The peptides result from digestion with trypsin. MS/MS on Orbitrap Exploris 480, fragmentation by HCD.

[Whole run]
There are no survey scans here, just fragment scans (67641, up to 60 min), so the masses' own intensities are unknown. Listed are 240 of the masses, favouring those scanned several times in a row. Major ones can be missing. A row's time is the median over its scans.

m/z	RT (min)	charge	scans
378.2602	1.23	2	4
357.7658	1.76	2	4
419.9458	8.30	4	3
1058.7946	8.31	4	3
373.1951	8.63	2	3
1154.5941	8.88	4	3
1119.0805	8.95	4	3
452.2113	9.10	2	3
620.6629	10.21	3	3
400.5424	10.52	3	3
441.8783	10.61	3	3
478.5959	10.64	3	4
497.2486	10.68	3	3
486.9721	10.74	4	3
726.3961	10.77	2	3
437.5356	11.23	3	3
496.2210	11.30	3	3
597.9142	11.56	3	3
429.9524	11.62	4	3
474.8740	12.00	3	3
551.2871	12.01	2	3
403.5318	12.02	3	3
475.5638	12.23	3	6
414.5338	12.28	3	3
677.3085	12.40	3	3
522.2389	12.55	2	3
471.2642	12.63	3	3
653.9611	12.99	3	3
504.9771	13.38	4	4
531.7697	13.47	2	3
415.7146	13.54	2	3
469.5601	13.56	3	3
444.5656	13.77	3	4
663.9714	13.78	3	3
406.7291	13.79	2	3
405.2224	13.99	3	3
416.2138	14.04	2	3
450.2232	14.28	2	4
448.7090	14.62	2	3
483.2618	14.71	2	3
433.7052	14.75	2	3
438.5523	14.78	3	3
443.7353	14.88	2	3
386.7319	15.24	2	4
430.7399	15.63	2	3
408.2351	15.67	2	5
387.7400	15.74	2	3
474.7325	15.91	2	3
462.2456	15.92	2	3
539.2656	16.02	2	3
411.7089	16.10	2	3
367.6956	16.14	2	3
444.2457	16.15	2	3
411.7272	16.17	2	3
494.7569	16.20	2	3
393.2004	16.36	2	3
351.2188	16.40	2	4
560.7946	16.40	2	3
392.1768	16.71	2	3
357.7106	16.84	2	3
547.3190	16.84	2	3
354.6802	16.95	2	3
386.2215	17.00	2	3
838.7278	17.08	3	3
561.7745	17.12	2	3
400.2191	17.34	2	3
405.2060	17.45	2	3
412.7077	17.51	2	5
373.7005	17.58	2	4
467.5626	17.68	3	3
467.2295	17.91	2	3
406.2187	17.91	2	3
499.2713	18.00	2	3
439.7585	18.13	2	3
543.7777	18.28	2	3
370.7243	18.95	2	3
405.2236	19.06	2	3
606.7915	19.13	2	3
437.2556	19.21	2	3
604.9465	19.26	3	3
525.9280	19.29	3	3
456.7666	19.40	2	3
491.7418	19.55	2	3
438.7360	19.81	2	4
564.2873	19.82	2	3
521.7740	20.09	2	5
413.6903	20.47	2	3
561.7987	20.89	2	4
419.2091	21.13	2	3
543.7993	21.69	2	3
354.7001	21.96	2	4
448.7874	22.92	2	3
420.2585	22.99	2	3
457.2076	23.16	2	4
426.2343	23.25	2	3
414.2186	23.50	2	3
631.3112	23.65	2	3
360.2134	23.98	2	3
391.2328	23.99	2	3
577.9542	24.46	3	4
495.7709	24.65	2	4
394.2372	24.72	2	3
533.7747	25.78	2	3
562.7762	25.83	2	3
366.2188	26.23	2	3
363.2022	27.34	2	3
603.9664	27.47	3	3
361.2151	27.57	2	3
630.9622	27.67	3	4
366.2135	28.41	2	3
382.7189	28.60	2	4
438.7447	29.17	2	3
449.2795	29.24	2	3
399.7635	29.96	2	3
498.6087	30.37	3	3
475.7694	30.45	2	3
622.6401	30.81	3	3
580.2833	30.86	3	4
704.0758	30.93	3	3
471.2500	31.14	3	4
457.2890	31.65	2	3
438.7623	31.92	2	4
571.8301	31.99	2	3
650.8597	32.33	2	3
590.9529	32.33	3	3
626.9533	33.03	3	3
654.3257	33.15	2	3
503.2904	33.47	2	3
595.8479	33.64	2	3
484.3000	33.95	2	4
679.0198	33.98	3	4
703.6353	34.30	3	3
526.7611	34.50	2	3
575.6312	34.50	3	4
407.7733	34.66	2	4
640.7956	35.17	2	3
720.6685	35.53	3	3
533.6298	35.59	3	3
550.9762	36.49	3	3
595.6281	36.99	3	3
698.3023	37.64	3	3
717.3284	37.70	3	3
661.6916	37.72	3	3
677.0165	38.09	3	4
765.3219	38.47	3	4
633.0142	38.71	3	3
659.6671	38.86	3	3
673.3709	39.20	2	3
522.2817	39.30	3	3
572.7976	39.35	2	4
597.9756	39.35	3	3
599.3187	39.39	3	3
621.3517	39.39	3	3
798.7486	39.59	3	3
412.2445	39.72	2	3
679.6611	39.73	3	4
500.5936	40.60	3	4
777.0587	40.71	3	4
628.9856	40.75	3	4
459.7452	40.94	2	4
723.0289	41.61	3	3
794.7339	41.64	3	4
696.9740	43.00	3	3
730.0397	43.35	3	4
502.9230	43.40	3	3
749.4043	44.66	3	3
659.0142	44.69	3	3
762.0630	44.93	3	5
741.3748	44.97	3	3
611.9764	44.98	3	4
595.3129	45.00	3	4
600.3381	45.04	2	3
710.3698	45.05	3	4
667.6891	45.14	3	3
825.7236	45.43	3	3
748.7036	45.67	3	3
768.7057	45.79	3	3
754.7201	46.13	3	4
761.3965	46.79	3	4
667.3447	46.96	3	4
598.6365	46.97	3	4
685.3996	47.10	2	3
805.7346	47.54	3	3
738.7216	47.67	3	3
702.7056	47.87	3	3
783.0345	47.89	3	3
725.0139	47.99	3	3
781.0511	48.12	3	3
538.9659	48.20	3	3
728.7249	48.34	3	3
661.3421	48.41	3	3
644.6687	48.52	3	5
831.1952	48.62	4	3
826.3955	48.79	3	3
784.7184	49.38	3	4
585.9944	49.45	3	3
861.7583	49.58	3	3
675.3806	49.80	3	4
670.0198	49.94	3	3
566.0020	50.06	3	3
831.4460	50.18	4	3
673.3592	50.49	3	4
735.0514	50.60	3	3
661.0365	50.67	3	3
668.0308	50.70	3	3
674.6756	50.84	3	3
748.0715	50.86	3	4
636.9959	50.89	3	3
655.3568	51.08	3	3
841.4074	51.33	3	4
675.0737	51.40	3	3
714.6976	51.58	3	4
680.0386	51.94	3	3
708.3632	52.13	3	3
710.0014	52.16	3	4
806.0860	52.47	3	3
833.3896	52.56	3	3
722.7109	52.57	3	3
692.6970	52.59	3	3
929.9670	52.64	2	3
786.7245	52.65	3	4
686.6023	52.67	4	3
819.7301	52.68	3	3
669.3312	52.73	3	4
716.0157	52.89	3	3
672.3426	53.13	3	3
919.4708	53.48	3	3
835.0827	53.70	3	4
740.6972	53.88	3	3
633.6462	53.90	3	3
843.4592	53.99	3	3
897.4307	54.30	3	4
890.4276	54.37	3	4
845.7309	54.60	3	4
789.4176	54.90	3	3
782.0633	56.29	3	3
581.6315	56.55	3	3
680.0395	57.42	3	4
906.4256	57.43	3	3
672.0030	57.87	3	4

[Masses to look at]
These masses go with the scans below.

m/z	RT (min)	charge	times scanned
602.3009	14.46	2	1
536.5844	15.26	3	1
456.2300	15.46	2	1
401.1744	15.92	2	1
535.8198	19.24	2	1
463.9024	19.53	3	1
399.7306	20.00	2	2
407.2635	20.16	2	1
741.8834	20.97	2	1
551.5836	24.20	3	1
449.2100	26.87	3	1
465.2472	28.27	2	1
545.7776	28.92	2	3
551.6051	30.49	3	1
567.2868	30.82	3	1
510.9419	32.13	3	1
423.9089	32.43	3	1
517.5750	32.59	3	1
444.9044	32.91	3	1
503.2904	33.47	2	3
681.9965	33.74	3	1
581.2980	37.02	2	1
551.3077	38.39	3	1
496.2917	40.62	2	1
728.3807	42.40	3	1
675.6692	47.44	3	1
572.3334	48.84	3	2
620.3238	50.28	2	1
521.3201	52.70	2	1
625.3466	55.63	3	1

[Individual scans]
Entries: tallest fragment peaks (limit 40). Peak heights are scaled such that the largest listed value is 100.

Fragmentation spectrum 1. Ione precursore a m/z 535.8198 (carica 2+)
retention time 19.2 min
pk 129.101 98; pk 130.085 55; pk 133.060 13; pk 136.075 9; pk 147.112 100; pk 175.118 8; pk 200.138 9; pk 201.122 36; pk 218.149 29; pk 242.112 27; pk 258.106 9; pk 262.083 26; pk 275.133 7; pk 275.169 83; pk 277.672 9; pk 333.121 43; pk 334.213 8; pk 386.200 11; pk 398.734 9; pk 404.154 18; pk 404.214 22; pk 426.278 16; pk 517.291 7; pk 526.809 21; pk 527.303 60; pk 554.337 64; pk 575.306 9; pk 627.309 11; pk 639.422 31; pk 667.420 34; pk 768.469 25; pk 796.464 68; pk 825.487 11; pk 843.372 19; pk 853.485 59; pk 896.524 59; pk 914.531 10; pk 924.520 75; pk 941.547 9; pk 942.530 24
Peptide: RLGVQIEGAK
Match confidence: 99%
Close rivals: none
Fragment ions: y1-H2O 129.101, y1-NH3 130.085, y1 147.112, y2-H2O 200.138, y2-NH3 201.122, y2 218.149, int EGA 258.106, y3 275.169, b5²⁺ 277.672, b6²⁺ 334.213, y4-H2O 386.200, b7²⁺ 398.734, y4 404.214, b4 426.278, y5 517.291, parent-H2O²⁺ 526.809, parent-NH3²⁺ 527.303, b5 554.337, a6 639.422, b6 667.420, a7 768.469, b7 796.464, a8 825.487, b8 853.485, y9-H2O 896.524, y9 914.531, b9 924.520

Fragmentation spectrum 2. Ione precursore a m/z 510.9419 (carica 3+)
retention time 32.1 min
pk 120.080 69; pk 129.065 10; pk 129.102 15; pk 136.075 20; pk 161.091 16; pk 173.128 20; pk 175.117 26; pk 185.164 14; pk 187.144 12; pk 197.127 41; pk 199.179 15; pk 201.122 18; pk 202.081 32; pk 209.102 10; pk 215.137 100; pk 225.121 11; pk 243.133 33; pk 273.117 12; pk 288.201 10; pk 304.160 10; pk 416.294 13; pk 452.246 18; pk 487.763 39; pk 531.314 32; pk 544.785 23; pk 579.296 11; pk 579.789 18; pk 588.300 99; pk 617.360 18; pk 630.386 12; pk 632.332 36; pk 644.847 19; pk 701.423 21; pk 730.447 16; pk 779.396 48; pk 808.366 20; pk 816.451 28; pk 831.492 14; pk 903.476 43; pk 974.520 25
Peptide: ELISNASDAVDKLR
Match confidence: 99%
Close rivals: none
Fragment ions: int IS-CO 173.128, y1 175.117, int IS 201.122, int SN 202.081, a2 215.137, b2-H2O 225.121, b2 243.133, int SNA 273.117, y2 288.201, y3 416.294, y8²⁺ 452.246, y9²⁺ 487.763, y10²⁺ 544.785, y11-H2O²⁺ 579.296, y11-NH3²⁺ 579.789, y11²⁺ 588.300, y5 630.386, y12²⁺ 644.847, y6 701.423, y7 816.451, y8 903.476, y9 974.520

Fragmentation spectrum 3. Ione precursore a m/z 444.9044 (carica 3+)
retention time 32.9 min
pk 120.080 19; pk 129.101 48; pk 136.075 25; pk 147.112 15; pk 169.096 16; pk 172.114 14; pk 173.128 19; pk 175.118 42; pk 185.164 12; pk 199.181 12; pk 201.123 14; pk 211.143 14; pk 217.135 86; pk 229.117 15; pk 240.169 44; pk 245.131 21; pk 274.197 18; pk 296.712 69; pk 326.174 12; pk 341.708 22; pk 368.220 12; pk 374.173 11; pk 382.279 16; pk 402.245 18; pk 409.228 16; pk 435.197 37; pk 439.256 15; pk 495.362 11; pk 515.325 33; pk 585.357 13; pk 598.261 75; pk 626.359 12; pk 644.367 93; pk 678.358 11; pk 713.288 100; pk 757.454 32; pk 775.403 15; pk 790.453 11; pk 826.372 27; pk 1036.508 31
Peptide: PAKPLLDYMER
Match confidence: 99%
Close rivals: none
Fragment ions: imm. Y 136.075, b2 169.096, y1 175.118, b7²⁺ 368.220, y3 435.197, int PLLD 439.256, y4 598.261, y5 713.288, y6 826.372, y8 1036.508

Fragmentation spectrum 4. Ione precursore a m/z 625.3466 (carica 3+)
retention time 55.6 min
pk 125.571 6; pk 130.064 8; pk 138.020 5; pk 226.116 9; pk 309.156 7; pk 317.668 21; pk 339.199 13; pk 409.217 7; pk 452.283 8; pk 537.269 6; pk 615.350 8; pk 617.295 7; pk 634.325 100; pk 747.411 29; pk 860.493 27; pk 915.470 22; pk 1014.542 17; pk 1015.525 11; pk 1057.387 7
Peptide: LPQIYWNVLLPQAYR
Match confidence: 99%
Close rivals: none
Fragment ions: int PQ 226.116, y5-NH3²⁺ 309.156, y5²⁺ 317.668, b3 339.199, y3 409.217, b4 452.283, y4 537.269, b5 615.350, y5-NH3 617.295, y5 634.325, y6 747.411, y7 860.493, b7 915.470, b8 1014.542

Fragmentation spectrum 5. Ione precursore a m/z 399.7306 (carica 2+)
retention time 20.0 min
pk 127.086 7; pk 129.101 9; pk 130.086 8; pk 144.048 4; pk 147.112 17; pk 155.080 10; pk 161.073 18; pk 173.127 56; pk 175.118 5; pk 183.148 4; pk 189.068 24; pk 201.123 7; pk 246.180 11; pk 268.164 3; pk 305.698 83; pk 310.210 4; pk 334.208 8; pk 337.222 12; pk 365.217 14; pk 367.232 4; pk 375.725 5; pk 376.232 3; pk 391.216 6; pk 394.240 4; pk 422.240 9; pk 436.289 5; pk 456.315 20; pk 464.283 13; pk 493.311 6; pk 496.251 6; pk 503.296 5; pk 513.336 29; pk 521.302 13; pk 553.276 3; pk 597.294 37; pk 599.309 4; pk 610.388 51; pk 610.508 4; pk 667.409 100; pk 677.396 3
Peptide: MGPGPIVK
Match confidence: 99%
Close rivals: none
Fragment ions: int GP-CO 127.086, y1-H2O 129.101, y1-NH3 130.086, y1 147.112, int GP 155.080, a2 161.073, b2 189.068, y2 246.180, int GPI 268.164, y6²⁺ 305.698, int PIV 310.210, y7²⁺ 334.208, int PGPI 365.217, int GPIV 367.232, parent-NH3²⁺ 391.216, y4 456.315, int PGPIV 464.283, y5 513.336, b6 553.276, y6 610.388, y7 667.409

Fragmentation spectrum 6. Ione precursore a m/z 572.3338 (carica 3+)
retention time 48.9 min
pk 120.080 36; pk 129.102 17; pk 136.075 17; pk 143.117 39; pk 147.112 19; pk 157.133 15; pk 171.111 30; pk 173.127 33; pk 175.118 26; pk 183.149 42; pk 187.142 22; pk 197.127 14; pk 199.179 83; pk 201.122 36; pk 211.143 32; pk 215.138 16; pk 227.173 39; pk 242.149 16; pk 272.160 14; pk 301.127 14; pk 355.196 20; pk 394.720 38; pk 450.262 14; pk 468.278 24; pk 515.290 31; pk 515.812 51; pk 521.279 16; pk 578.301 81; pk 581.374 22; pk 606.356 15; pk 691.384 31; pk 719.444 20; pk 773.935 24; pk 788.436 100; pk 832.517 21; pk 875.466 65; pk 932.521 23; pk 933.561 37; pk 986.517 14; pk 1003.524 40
Peptide: IISLATIQSPLGAQFR
Match confidence: 99%
Close rivals: none
Fragment ions: imm. F 120.080, int LG-CO 143.117, int LG 171.111, int IS-CO 173.127, y1 175.118, int PL-CO 183.149, int TI-CO 187.142, int TI-H2O 197.127, a2 199.179, int IS 201.122, int PL 211.143, int TI 215.138, b2 227.173, int IQ 242.149, int SLA 272.160, int SPLG 355.196, y7²⁺ 394.720, y4 521.279, y5 578.301, y6 691.384, y7 788.436, y8 875.466, y9 1003.524

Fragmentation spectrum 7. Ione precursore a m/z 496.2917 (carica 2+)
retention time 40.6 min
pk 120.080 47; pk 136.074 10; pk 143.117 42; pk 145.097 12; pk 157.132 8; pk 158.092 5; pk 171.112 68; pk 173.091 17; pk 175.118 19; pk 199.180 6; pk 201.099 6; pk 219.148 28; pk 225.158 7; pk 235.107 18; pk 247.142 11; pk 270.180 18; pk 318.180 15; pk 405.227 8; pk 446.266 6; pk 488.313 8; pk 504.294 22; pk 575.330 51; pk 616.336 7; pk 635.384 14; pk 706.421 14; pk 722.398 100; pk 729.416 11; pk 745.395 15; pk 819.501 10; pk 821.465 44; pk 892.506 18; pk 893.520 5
Peptide: VAVFAVMVR
Match confidence: 99%
Close rivals: none
Fragment ions: imm. F 120.080, a2 143.117, y1-NH3 158.092, b2 171.112, y1 175.118, int VF-CO 219.148, int VF 247.142, b3 270.180, int AVF 318.180, y3 405.227, y4 504.294, y5 575.330, y6 722.398, y7 821.465, y8 892.506

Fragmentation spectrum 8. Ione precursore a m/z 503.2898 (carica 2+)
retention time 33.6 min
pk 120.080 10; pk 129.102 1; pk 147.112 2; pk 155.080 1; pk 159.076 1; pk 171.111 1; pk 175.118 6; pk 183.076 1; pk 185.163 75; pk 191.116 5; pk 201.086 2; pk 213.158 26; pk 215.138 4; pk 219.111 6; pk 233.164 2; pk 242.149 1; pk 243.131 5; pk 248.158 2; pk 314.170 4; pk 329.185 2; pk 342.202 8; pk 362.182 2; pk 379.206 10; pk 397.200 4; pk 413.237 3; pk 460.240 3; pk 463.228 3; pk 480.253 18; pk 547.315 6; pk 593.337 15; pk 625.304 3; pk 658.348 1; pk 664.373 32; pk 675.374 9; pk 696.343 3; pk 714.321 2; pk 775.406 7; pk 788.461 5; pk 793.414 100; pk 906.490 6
Peptide: VIEAITGFR
Match confidence: 99%
Close rivals: none
Fragment ions: imm. F 120.080, int TG 159.076, y1 175.118, int EA-H2O 183.076, a2 185.163, int EA 201.086, b2 213.158, int IT 215.138, int IE 243.131, int IEA 314.170, b3 342.202, y3-NH3 362.182, y3 379.206, b4 413.237, y4-NH3 463.228, y4 480.253, y5 593.337, y6 664.373, y7-H2O 775.406, y7 793.414, y8 906.490

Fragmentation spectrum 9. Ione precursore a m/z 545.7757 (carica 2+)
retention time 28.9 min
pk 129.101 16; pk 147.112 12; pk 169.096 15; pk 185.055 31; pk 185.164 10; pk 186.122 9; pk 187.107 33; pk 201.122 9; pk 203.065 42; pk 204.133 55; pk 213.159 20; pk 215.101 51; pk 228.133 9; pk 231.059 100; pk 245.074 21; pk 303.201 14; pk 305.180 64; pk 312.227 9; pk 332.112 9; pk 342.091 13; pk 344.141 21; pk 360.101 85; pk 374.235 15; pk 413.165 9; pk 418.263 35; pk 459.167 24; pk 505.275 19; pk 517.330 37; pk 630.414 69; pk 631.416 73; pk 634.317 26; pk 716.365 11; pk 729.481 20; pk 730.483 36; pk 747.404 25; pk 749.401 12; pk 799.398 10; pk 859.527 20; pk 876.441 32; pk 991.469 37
Peptide: VDELEMAVGK
Match confidence: 99%
Close rivals: none
Fragment ions: y1-H2O 129.101, y1 147.112, y2-H2O 186.122, a2 187.107, y2 204.133, b2 215.101, int AVG 228.133, y3 303.201, b3 344.141, y4 374.235, y5 505.275, y6 634.317, y7 747.404, y8 876.441, y9 991.469

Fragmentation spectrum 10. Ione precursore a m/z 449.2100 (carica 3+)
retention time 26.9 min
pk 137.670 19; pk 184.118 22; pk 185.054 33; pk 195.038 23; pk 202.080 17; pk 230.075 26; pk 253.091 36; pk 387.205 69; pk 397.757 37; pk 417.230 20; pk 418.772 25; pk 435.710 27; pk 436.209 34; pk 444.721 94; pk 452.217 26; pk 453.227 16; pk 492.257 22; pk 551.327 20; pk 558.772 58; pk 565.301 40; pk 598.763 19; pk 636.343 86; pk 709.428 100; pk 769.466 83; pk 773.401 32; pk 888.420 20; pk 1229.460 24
Peptide: DNDIDHALNYR
Match confidence: 99%
Close rivals: none
Fragment ions: a2 202.080, b2 230.075, int DH 253.091, y6²⁺ 387.205, y7-H2O²⁺ 435.710, y7-NH3²⁺ 436.209, y7²⁺ 444.721, y3 452.217, y8-H2O²⁺ 492.257, y9²⁺ 558.772, y4 565.301, y5 636.343, y6 773.401, y7 888.420

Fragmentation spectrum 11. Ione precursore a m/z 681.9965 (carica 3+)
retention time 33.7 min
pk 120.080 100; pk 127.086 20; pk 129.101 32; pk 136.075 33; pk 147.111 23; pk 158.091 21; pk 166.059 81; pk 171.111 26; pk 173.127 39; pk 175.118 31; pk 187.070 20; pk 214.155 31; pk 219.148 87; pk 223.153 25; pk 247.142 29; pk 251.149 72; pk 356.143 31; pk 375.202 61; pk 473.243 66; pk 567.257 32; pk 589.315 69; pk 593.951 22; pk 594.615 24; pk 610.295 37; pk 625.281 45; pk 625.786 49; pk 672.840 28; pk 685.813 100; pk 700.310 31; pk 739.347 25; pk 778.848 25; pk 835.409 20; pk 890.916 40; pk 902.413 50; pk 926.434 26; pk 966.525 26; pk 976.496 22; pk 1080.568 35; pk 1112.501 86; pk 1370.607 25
Peptide: FVQIGEPEEIYEHPNSR
Match confidence: 99%
Close rivals: none
Fragment ions: imm. F 120.080, imm. Y 136.075, y1-NH3 158.091, int IG 171.111, y1 175.118, int GE 187.070, a2 219.148, b2 247.142, int EPE 356.143, b3 375.202, y4 473.243, y5 610.295, y11²⁺ 685.813, y6 739.347, y13²⁺ 778.848, y14²⁺ 835.409, y15-NH3²⁺ 890.916, y7 902.413, b16-H2O²⁺ 926.434, y11 1370.607

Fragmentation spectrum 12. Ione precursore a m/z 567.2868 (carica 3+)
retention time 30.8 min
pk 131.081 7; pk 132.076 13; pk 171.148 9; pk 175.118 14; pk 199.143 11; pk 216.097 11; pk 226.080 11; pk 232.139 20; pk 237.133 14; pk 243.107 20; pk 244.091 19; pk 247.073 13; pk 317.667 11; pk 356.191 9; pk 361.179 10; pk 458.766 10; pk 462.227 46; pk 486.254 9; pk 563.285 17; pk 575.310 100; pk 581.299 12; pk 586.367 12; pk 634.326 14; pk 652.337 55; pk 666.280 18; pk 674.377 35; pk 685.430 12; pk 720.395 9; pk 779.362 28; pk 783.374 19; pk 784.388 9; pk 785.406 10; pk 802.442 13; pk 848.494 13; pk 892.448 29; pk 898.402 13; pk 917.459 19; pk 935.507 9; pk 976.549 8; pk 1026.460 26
Peptide: HVVGSTAMDQVLTEGR
Match confidence: 99%
Close rivals: none
Fragment ions: int VV-CO 171.148, y1 175.118, int VV 199.143, y2 232.139, b2 237.133, int DQ 244.091, int MD 247.073, b7-H2O²⁺ 317.667, y3 361.179, y4 462.227, b6-H2O 563.285, y5 575.310, b6 581.299, b7-H2O 634.326, b7 652.337, y6 674.377, b8 783.374, y7-NH3 785.406, y7 802.442, b9 898.402, y8 917.459, b10 1026.460
Probably mixed in: SAGAYVQIVAR, 2+, precursor 567.82. Ions: b3 216.097, y5 586.367, y6 685.430, y7 848.494, y9 976.549

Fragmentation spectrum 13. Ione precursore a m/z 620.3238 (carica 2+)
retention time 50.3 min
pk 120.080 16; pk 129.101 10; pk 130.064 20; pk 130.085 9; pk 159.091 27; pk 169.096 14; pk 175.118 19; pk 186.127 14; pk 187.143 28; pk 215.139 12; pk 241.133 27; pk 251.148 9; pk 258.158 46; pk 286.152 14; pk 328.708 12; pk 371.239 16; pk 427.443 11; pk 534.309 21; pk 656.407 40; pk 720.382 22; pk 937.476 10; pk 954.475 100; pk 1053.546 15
Peptide: WVSFWYPVR
Match confidence: 90%
Close rivals: none
Fragment ions: imm. F 120.080, imm. W 159.091, y1 175.118, a2 258.158, b2 286.152, y3 371.239, y4 534.309, y5 720.382, y7 954.475, y8 1053.546

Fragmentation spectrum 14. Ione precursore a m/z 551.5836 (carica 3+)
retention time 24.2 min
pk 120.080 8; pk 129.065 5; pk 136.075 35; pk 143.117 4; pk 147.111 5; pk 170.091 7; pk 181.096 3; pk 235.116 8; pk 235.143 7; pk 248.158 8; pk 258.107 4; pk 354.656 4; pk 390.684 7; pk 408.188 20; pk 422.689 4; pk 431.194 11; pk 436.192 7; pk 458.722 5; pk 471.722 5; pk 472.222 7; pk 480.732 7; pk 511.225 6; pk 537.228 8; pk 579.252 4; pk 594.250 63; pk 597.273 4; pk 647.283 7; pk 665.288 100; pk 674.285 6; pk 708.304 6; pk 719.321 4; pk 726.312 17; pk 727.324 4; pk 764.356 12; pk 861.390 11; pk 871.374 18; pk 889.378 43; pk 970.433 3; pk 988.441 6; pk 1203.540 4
Peptide: GGTPHFEYVAGEC[+57.0215]TK
Match confidence: 99%
Close rivals: none
Fragment ions: imm. F 120.080, int AG 129.065, imm. Y 136.075, y1 147.111, int PH 235.116, y2 248.158, int AGE 258.107, b7-H2O²⁺ 354.656, y3 408.188, b8-H2O²⁺ 436.192, int PHFE 511.225, y4 537.228, y5 594.250, b6 597.273, y6-H2O 647.283, y6 665.288, int PHFEY 674.285, b7-H2O 708.304, y12²⁺ 719.321, b7 726.312, y7 764.356, b8-H2O 871.374, b8 889.378, b9-H2O 970.433, b9 988.441

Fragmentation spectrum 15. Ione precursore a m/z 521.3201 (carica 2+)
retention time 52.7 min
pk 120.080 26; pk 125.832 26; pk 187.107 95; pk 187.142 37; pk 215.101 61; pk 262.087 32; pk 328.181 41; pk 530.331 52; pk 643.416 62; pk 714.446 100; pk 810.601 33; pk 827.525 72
Peptide: DVLAILELR
Match confidence: 99%
Close rivals: none
Fragment ions: a2 187.107, b2 215.101, b3 328.181, y4 530.331, y5 643.416, y6 714.446, y7 827.525

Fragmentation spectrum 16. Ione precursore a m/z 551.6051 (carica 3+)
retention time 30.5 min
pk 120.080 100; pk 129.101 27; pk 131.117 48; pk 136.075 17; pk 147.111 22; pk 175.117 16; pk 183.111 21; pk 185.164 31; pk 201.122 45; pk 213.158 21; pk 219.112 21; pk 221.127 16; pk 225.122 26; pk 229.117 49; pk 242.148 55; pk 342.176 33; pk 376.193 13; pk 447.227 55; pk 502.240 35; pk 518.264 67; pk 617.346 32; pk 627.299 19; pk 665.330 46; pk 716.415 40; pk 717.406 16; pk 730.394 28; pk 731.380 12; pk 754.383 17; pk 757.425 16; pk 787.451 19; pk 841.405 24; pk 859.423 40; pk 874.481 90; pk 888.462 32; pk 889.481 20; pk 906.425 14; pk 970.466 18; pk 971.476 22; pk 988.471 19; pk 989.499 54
Peptide: TFAHSTLTEFAANSR
Match confidence: 99%
Close rivals: none
Fragment ions: imm. F 120.080, y1 175.117, a2 221.127, y3 376.193, y4 447.227, y5 518.264, y6 665.330, b8-H2O 841.405, b8 859.423, b9-H2O 970.466, b9 988.471

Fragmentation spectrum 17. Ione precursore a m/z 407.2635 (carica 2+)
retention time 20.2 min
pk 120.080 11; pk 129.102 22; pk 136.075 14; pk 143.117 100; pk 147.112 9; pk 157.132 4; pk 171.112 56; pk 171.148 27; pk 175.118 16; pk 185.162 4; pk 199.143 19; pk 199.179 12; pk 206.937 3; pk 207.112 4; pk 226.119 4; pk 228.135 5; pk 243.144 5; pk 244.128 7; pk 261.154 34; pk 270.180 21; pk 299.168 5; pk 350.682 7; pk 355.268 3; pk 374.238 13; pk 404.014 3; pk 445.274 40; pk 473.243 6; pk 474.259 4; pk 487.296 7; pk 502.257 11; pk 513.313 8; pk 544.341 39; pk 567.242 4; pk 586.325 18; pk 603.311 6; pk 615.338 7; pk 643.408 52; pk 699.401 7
Peptide: AVVVAINK
Match confidence: 99%
Close rivals: none
Fragment ions: y1-H2O 129.102, a2 143.117, y1 147.112, b2 171.112, int VV-CO 171.148, int VV 199.143, y2-H2O 243.144, y2-NH3 244.128, y2 261.154, b3 270.180, int AIN 299.168, y3 374.238, y4 445.274, y5 544.341, y6 643.408

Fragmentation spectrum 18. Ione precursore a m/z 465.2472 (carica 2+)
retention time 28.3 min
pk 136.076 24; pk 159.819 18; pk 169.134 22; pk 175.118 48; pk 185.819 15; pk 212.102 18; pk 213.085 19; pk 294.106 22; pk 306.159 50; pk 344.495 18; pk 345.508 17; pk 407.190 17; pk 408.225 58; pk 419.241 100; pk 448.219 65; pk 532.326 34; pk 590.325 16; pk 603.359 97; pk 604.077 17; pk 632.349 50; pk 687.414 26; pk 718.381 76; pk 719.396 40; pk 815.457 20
Peptide: NPDALLMR
Match confidence: 99%
Close rivals: none
Fragment ions: y1 175.118, b2 212.102, int PD 213.085, y2 306.159, y7²⁺ 408.225, y3 419.241, y4 532.326, y5 603.359, y6 718.381

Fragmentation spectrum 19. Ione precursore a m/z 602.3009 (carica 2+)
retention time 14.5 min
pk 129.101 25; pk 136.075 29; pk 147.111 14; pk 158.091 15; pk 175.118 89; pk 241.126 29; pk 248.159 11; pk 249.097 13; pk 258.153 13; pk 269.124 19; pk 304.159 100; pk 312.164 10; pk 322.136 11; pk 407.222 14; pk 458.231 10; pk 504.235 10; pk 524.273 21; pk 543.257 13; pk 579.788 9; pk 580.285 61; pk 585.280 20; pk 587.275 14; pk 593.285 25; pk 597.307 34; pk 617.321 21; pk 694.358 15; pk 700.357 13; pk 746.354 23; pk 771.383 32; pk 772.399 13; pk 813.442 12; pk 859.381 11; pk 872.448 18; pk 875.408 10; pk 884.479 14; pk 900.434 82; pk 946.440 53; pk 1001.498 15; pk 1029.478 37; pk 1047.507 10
Peptide: TRAEELAEER
Match confidence: 99%
Close rivals: none
Fragment ions: y1-NH3 158.091, y1 175.118, b2-NH3 241.126, b2 258.153, y2 304.159, b3-NH3 312.164, b4 458.231, y4 504.235, y9-NH3²⁺ 543.257, b5 587.275, y5 617.321, b6 700.357, y7 875.408, b8 900.434, y8 946.440, b9 1029.478

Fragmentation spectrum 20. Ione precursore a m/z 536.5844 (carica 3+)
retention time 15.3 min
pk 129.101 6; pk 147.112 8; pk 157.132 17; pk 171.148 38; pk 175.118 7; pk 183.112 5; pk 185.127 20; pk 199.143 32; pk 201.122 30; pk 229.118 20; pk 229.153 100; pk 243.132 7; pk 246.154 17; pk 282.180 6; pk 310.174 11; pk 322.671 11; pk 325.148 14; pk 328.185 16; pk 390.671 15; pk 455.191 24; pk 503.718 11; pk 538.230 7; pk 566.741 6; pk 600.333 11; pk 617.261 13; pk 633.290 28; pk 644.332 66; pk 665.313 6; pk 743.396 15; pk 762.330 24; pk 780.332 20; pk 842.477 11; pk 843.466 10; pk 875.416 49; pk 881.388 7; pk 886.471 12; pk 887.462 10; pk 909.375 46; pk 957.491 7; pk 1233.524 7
Peptide: RGHNEADEPSGTQPL
Match confidence: 90%
Close rivals: none
Fragment ions: y2 229.153, b7²⁺ 390.671, b8²⁺ 455.191, b9²⁺ 503.718, b10-H2O²⁺ 538.230, b11-H2O²⁺ 566.741, b12-H2O²⁺ 617.261, b6 665.313, b7-H2O 762.330, b7 780.332, b8 909.375, b12-H2O 1233.524

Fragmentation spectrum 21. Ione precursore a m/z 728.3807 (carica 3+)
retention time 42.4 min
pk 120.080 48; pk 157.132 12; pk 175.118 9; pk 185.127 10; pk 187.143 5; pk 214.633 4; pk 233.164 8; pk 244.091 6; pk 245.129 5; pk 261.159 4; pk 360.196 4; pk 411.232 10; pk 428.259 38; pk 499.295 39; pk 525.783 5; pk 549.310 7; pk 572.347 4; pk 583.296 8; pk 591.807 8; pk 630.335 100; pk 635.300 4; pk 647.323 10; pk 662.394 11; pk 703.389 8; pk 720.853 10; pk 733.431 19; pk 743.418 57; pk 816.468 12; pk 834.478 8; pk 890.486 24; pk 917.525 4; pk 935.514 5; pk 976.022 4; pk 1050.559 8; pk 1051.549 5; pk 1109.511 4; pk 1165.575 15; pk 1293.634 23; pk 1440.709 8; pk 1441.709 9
Peptide: ALINHLATTDDQFIMAPGVR
Match confidence: 99%
Close rivals: none
Fragment ions: imm. F 120.080, a2 157.132, y1 175.118, b2 185.127, y4²⁺ 214.633, int FI-CO 233.164, int DQ 244.091, int IM 245.129, int FI 261.159, y4-NH3 411.232, y4 428.259, y5 499.295, b10²⁺ 525.783, b5 549.310, b11²⁺ 583.296, y6 630.335, b12²⁺ 647.323, b6 662.394, b13²⁺ 720.853, b7 733.431, y7 743.418, b8-H2O 816.468, b8 834.478, y8 890.486, b10 1050.559, b11 1165.575, b12 1293.634, b13 1440.709, b13 13C 1441.709

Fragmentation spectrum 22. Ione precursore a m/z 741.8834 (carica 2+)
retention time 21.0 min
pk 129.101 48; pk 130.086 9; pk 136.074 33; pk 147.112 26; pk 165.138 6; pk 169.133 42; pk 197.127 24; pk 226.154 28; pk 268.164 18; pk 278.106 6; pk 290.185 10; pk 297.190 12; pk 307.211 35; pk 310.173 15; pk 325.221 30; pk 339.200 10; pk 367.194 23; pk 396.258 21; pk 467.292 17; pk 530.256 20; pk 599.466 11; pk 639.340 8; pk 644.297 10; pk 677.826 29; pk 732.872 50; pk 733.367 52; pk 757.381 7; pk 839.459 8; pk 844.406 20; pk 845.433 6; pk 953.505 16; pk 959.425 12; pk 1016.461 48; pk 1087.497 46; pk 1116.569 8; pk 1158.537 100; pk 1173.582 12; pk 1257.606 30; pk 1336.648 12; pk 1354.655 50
Peptide: KPVAAGDSLNYGYK
Match confidence: 99%
Close rivals: none
Fragment ions: y1-H2O 129.101, y1-NH3 130.086, imm. Y 136.074, y1 147.112, int PV-CO 169.133, int PV 197.127, b2 226.154, int PVA 268.164, b3-H2O 307.211, y2 310.173, b3 325.221, int PVAA 339.200, y3 367.194, b4 396.258, b5 467.292, y4 530.256, b7 639.340, y5 644.297, y13²⁺ 677.826, parent-H2O²⁺ 732.872, parent-NH3²⁺ 733.367, y6 757.381, b9 839.459, y7 844.406, b10 953.505, y8 959.425, y9 1016.461, y10 1087.497, b11 1116.569, y11 1158.537, b12 1173.582, y12 1257.606, b13 1336.648, y13 1354.655

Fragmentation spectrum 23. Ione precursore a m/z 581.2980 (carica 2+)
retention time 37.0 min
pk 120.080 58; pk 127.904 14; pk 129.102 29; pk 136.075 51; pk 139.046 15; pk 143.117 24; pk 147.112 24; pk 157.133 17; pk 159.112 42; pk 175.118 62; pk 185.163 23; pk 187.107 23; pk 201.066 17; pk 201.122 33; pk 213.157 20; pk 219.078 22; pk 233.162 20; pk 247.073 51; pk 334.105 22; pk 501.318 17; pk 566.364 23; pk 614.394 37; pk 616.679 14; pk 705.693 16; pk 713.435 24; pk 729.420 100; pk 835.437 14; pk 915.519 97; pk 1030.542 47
Peptide: MDSVDLNVLR
Match confidence: 99%
Close rivals: none
Fragment ions: int SV-CO 159.112, y1 175.118, int VL-CO 185.163, int SV 187.107, int VL 213.157, a2 219.078, b2 247.073, b3 334.105, y5 614.394, y6 729.420, y8 915.519, y9 1030.542

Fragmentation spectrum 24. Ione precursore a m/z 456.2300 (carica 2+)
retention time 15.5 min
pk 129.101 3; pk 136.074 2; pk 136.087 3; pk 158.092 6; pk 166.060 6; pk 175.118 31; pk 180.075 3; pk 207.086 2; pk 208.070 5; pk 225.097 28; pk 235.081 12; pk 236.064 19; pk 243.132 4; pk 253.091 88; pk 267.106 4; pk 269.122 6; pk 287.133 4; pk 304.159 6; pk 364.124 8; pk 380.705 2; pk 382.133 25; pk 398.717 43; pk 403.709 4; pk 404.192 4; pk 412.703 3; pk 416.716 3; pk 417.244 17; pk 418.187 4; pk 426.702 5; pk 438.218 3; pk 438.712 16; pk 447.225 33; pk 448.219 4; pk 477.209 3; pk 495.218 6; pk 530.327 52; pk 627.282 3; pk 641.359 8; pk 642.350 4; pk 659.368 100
Peptide: DHELLER
Match confidence: 90%
Close rivals: none
Fragment ions: y1-NH3 158.092, y1 175.118, a2 225.097, b2-H2O 235.081, int EL 243.132, b2 253.091, int HE 267.106, y2-NH3 287.133, y2 304.159, b3-H2O 364.124, b3 382.133, y6²⁺ 398.717, y3 417.244, parent-H2O²⁺ 447.225, b4-H2O 477.209, b4 495.218, y4 530.327, y5-H2O 641.359, y5 659.368

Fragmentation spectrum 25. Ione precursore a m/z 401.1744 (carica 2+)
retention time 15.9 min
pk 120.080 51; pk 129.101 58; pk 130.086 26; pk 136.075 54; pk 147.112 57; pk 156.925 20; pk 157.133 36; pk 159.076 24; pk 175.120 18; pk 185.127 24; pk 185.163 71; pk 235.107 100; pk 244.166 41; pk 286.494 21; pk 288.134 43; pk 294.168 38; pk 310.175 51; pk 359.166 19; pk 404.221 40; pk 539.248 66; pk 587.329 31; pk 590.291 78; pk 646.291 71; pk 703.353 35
Peptide: no confident match

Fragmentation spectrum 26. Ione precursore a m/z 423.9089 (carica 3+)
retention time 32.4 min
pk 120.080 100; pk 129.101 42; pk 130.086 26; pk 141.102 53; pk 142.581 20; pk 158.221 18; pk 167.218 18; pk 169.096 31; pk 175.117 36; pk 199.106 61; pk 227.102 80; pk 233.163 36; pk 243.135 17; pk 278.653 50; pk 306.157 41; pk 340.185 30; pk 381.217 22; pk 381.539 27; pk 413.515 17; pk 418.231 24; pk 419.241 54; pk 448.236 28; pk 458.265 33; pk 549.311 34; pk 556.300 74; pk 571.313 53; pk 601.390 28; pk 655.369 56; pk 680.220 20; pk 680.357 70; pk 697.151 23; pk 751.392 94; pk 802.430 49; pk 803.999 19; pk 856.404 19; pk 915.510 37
Peptide: KPELFVHLMR
Match confidence: 99%
Close rivals: none
Fragment ions: imm. F 120.080, b3-H2O²⁺ 169.096, y1 175.117, int PE-CO 199.106, int PE 227.102, y4²⁺ 278.653, y2 306.157, int PEL 340.185, parent-NH3³⁺ 418.231, y3 419.241, y7²⁺ 458.265, y4 556.300, y9²⁺ 571.313, y5 655.369, y6 802.430, y7 915.510

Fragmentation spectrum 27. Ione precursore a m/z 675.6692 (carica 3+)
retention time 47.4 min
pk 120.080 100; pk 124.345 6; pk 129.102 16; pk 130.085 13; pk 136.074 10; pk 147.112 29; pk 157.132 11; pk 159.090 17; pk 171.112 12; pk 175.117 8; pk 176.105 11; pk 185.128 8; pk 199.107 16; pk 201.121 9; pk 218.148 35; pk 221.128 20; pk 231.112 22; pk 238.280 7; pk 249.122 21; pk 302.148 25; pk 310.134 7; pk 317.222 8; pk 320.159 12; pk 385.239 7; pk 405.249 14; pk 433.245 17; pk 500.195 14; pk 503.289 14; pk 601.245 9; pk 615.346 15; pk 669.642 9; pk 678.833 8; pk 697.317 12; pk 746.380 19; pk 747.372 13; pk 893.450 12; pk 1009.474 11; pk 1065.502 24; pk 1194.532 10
Peptide: FTAIVTPTEGDFDQWVAK
Match confidence: 99%
Close rivals: none
Fragment ions: imm. F 120.080, y1-H2O 129.102, y1-NH3 130.085, y1 147.112, int AI-CO 157.132, imm. W 159.090, int VA 171.112, int AI 185.128, int TP 199.107, y2-NH3 201.121, y2 218.148, a2 221.128, b2-H2O 231.112, b2 249.122, b3-H2O 302.148, y3 317.222, b3 320.159, a4 405.249, b4 433.245, int PTEGD 500.195, y4 503.289, b6-H2O 615.346, y6 746.380, y7 893.450, y9 1065.502, y10 1194.532

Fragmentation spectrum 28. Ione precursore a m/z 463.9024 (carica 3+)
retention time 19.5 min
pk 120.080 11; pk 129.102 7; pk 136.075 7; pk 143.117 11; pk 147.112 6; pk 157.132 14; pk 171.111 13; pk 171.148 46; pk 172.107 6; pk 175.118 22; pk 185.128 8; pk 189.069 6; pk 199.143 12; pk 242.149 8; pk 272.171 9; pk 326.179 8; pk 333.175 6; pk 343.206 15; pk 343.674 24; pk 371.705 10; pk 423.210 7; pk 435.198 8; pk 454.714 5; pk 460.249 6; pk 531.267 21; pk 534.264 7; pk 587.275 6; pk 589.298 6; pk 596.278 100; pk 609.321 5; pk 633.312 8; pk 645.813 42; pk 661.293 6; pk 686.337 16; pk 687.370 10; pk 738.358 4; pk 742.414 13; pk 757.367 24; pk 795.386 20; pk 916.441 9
Peptide: VVYRDPEGMPAR
Match confidence: 99%
Close rivals: none
Fragment ions: imm. Y 136.075, a2 171.148, y3²⁺ 172.107, y1 175.118, int GM 189.069, b2 199.143, y3-NH3 326.179, y3 343.206, int YRD 435.198, y5 531.267, int VYRD 534.264, y10-H2O²⁺ 587.275, y10²⁺ 596.278, y11²⁺ 645.813, y7 757.367, b8 916.441

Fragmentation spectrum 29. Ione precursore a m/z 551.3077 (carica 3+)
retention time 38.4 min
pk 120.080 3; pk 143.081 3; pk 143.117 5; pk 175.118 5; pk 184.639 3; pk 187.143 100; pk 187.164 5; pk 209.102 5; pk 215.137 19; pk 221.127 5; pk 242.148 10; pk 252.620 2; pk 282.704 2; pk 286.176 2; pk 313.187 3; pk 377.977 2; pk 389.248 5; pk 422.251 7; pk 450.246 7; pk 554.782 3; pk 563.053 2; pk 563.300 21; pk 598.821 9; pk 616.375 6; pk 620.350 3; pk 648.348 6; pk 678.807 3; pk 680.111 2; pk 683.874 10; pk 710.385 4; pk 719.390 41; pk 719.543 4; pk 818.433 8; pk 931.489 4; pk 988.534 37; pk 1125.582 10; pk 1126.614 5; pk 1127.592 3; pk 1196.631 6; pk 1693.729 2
Peptide: TLAAVAHGLSDNLITR
Match confidence: 99%
Close rivals: none
Fragment ions: int AA 143.081, y1 175.118, a2 187.143, int AH 209.102, b2 215.137, int AAV 242.148, b3 286.176, int AAVA 313.187, y3 389.248, y10-NH3²⁺ 554.782, y10²⁺ 563.300, y11²⁺ 598.821, y5 616.375, y12²⁺ 648.348, y13²⁺ 683.874, y14-H2O²⁺ 710.385, y14²⁺ 719.390, y7 818.433, y9 988.534, y10 1125.582, y11 1196.631

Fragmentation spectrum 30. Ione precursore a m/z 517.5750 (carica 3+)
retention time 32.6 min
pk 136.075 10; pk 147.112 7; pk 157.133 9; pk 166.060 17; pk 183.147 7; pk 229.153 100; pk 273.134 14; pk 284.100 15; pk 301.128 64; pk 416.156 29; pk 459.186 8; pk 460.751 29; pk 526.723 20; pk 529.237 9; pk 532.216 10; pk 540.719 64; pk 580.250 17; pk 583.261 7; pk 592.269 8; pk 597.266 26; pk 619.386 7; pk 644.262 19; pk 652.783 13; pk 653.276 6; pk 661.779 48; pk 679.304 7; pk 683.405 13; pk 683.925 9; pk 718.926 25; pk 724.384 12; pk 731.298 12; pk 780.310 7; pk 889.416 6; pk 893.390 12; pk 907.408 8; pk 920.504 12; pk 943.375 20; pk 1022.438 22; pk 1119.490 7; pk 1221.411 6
Peptide: YHDLDSPDHLEPL
Match confidence: 99%
Close rivals: none
Fragment ions: imm. Y 136.075, y2 229.153, a2 273.134, b2 301.128, b3 416.156, b4 529.237, b9²⁺ 540.719, int PDHLE 592.269, b10²⁺ 597.266, b5 644.262, b11-H2O²⁺ 652.783, b11²⁺ 661.779, b6 731.298, b8 943.375

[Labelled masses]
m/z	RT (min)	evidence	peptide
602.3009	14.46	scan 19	TRAEELAEER
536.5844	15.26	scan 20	RGHNEADEPSGTQPL
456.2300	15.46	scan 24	DHELLER
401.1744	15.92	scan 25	not assigned
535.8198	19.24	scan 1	RLGVQIEGAK
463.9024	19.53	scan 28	VVYRDPEGMPAR
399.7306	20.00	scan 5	MGPGPIVK
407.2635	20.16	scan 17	AVVVAINK
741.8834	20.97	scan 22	KPVAAGDSLNYGYK
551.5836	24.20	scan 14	GGTPHFEYVAGEC[+57.0215]TK
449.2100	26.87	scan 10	DNDIDHALNYR
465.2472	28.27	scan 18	NPDALLMR
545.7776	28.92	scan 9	VDELEMAVGK
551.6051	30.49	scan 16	TFAHSTLTEFAANSR
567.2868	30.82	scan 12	HVVGSTAMDQVLTEGR
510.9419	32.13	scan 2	ELISNASDAVDKLR
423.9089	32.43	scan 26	KPELFVHLMR
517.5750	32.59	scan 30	YHDLDSPDHLEPL
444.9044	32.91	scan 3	PAKPLLDYMER
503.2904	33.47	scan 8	VIEAITGFR
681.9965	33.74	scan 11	FVQIGEPEEIYEHPNSR
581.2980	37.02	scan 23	MDSVDLNVLR
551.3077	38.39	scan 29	TLAAVAHGLSDNLITR
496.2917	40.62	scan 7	VAVFAVMVR
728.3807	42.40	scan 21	ALINHLATTDDQFIMAPGVR
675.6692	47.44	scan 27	FTAIVTPTEGDFDQWVAK
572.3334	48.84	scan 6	IISLATIQSPLGAQFR
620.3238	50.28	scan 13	WVSFWYPVR
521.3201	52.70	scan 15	DVLAILELR
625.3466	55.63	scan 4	LPQIYWNVLLPQAYR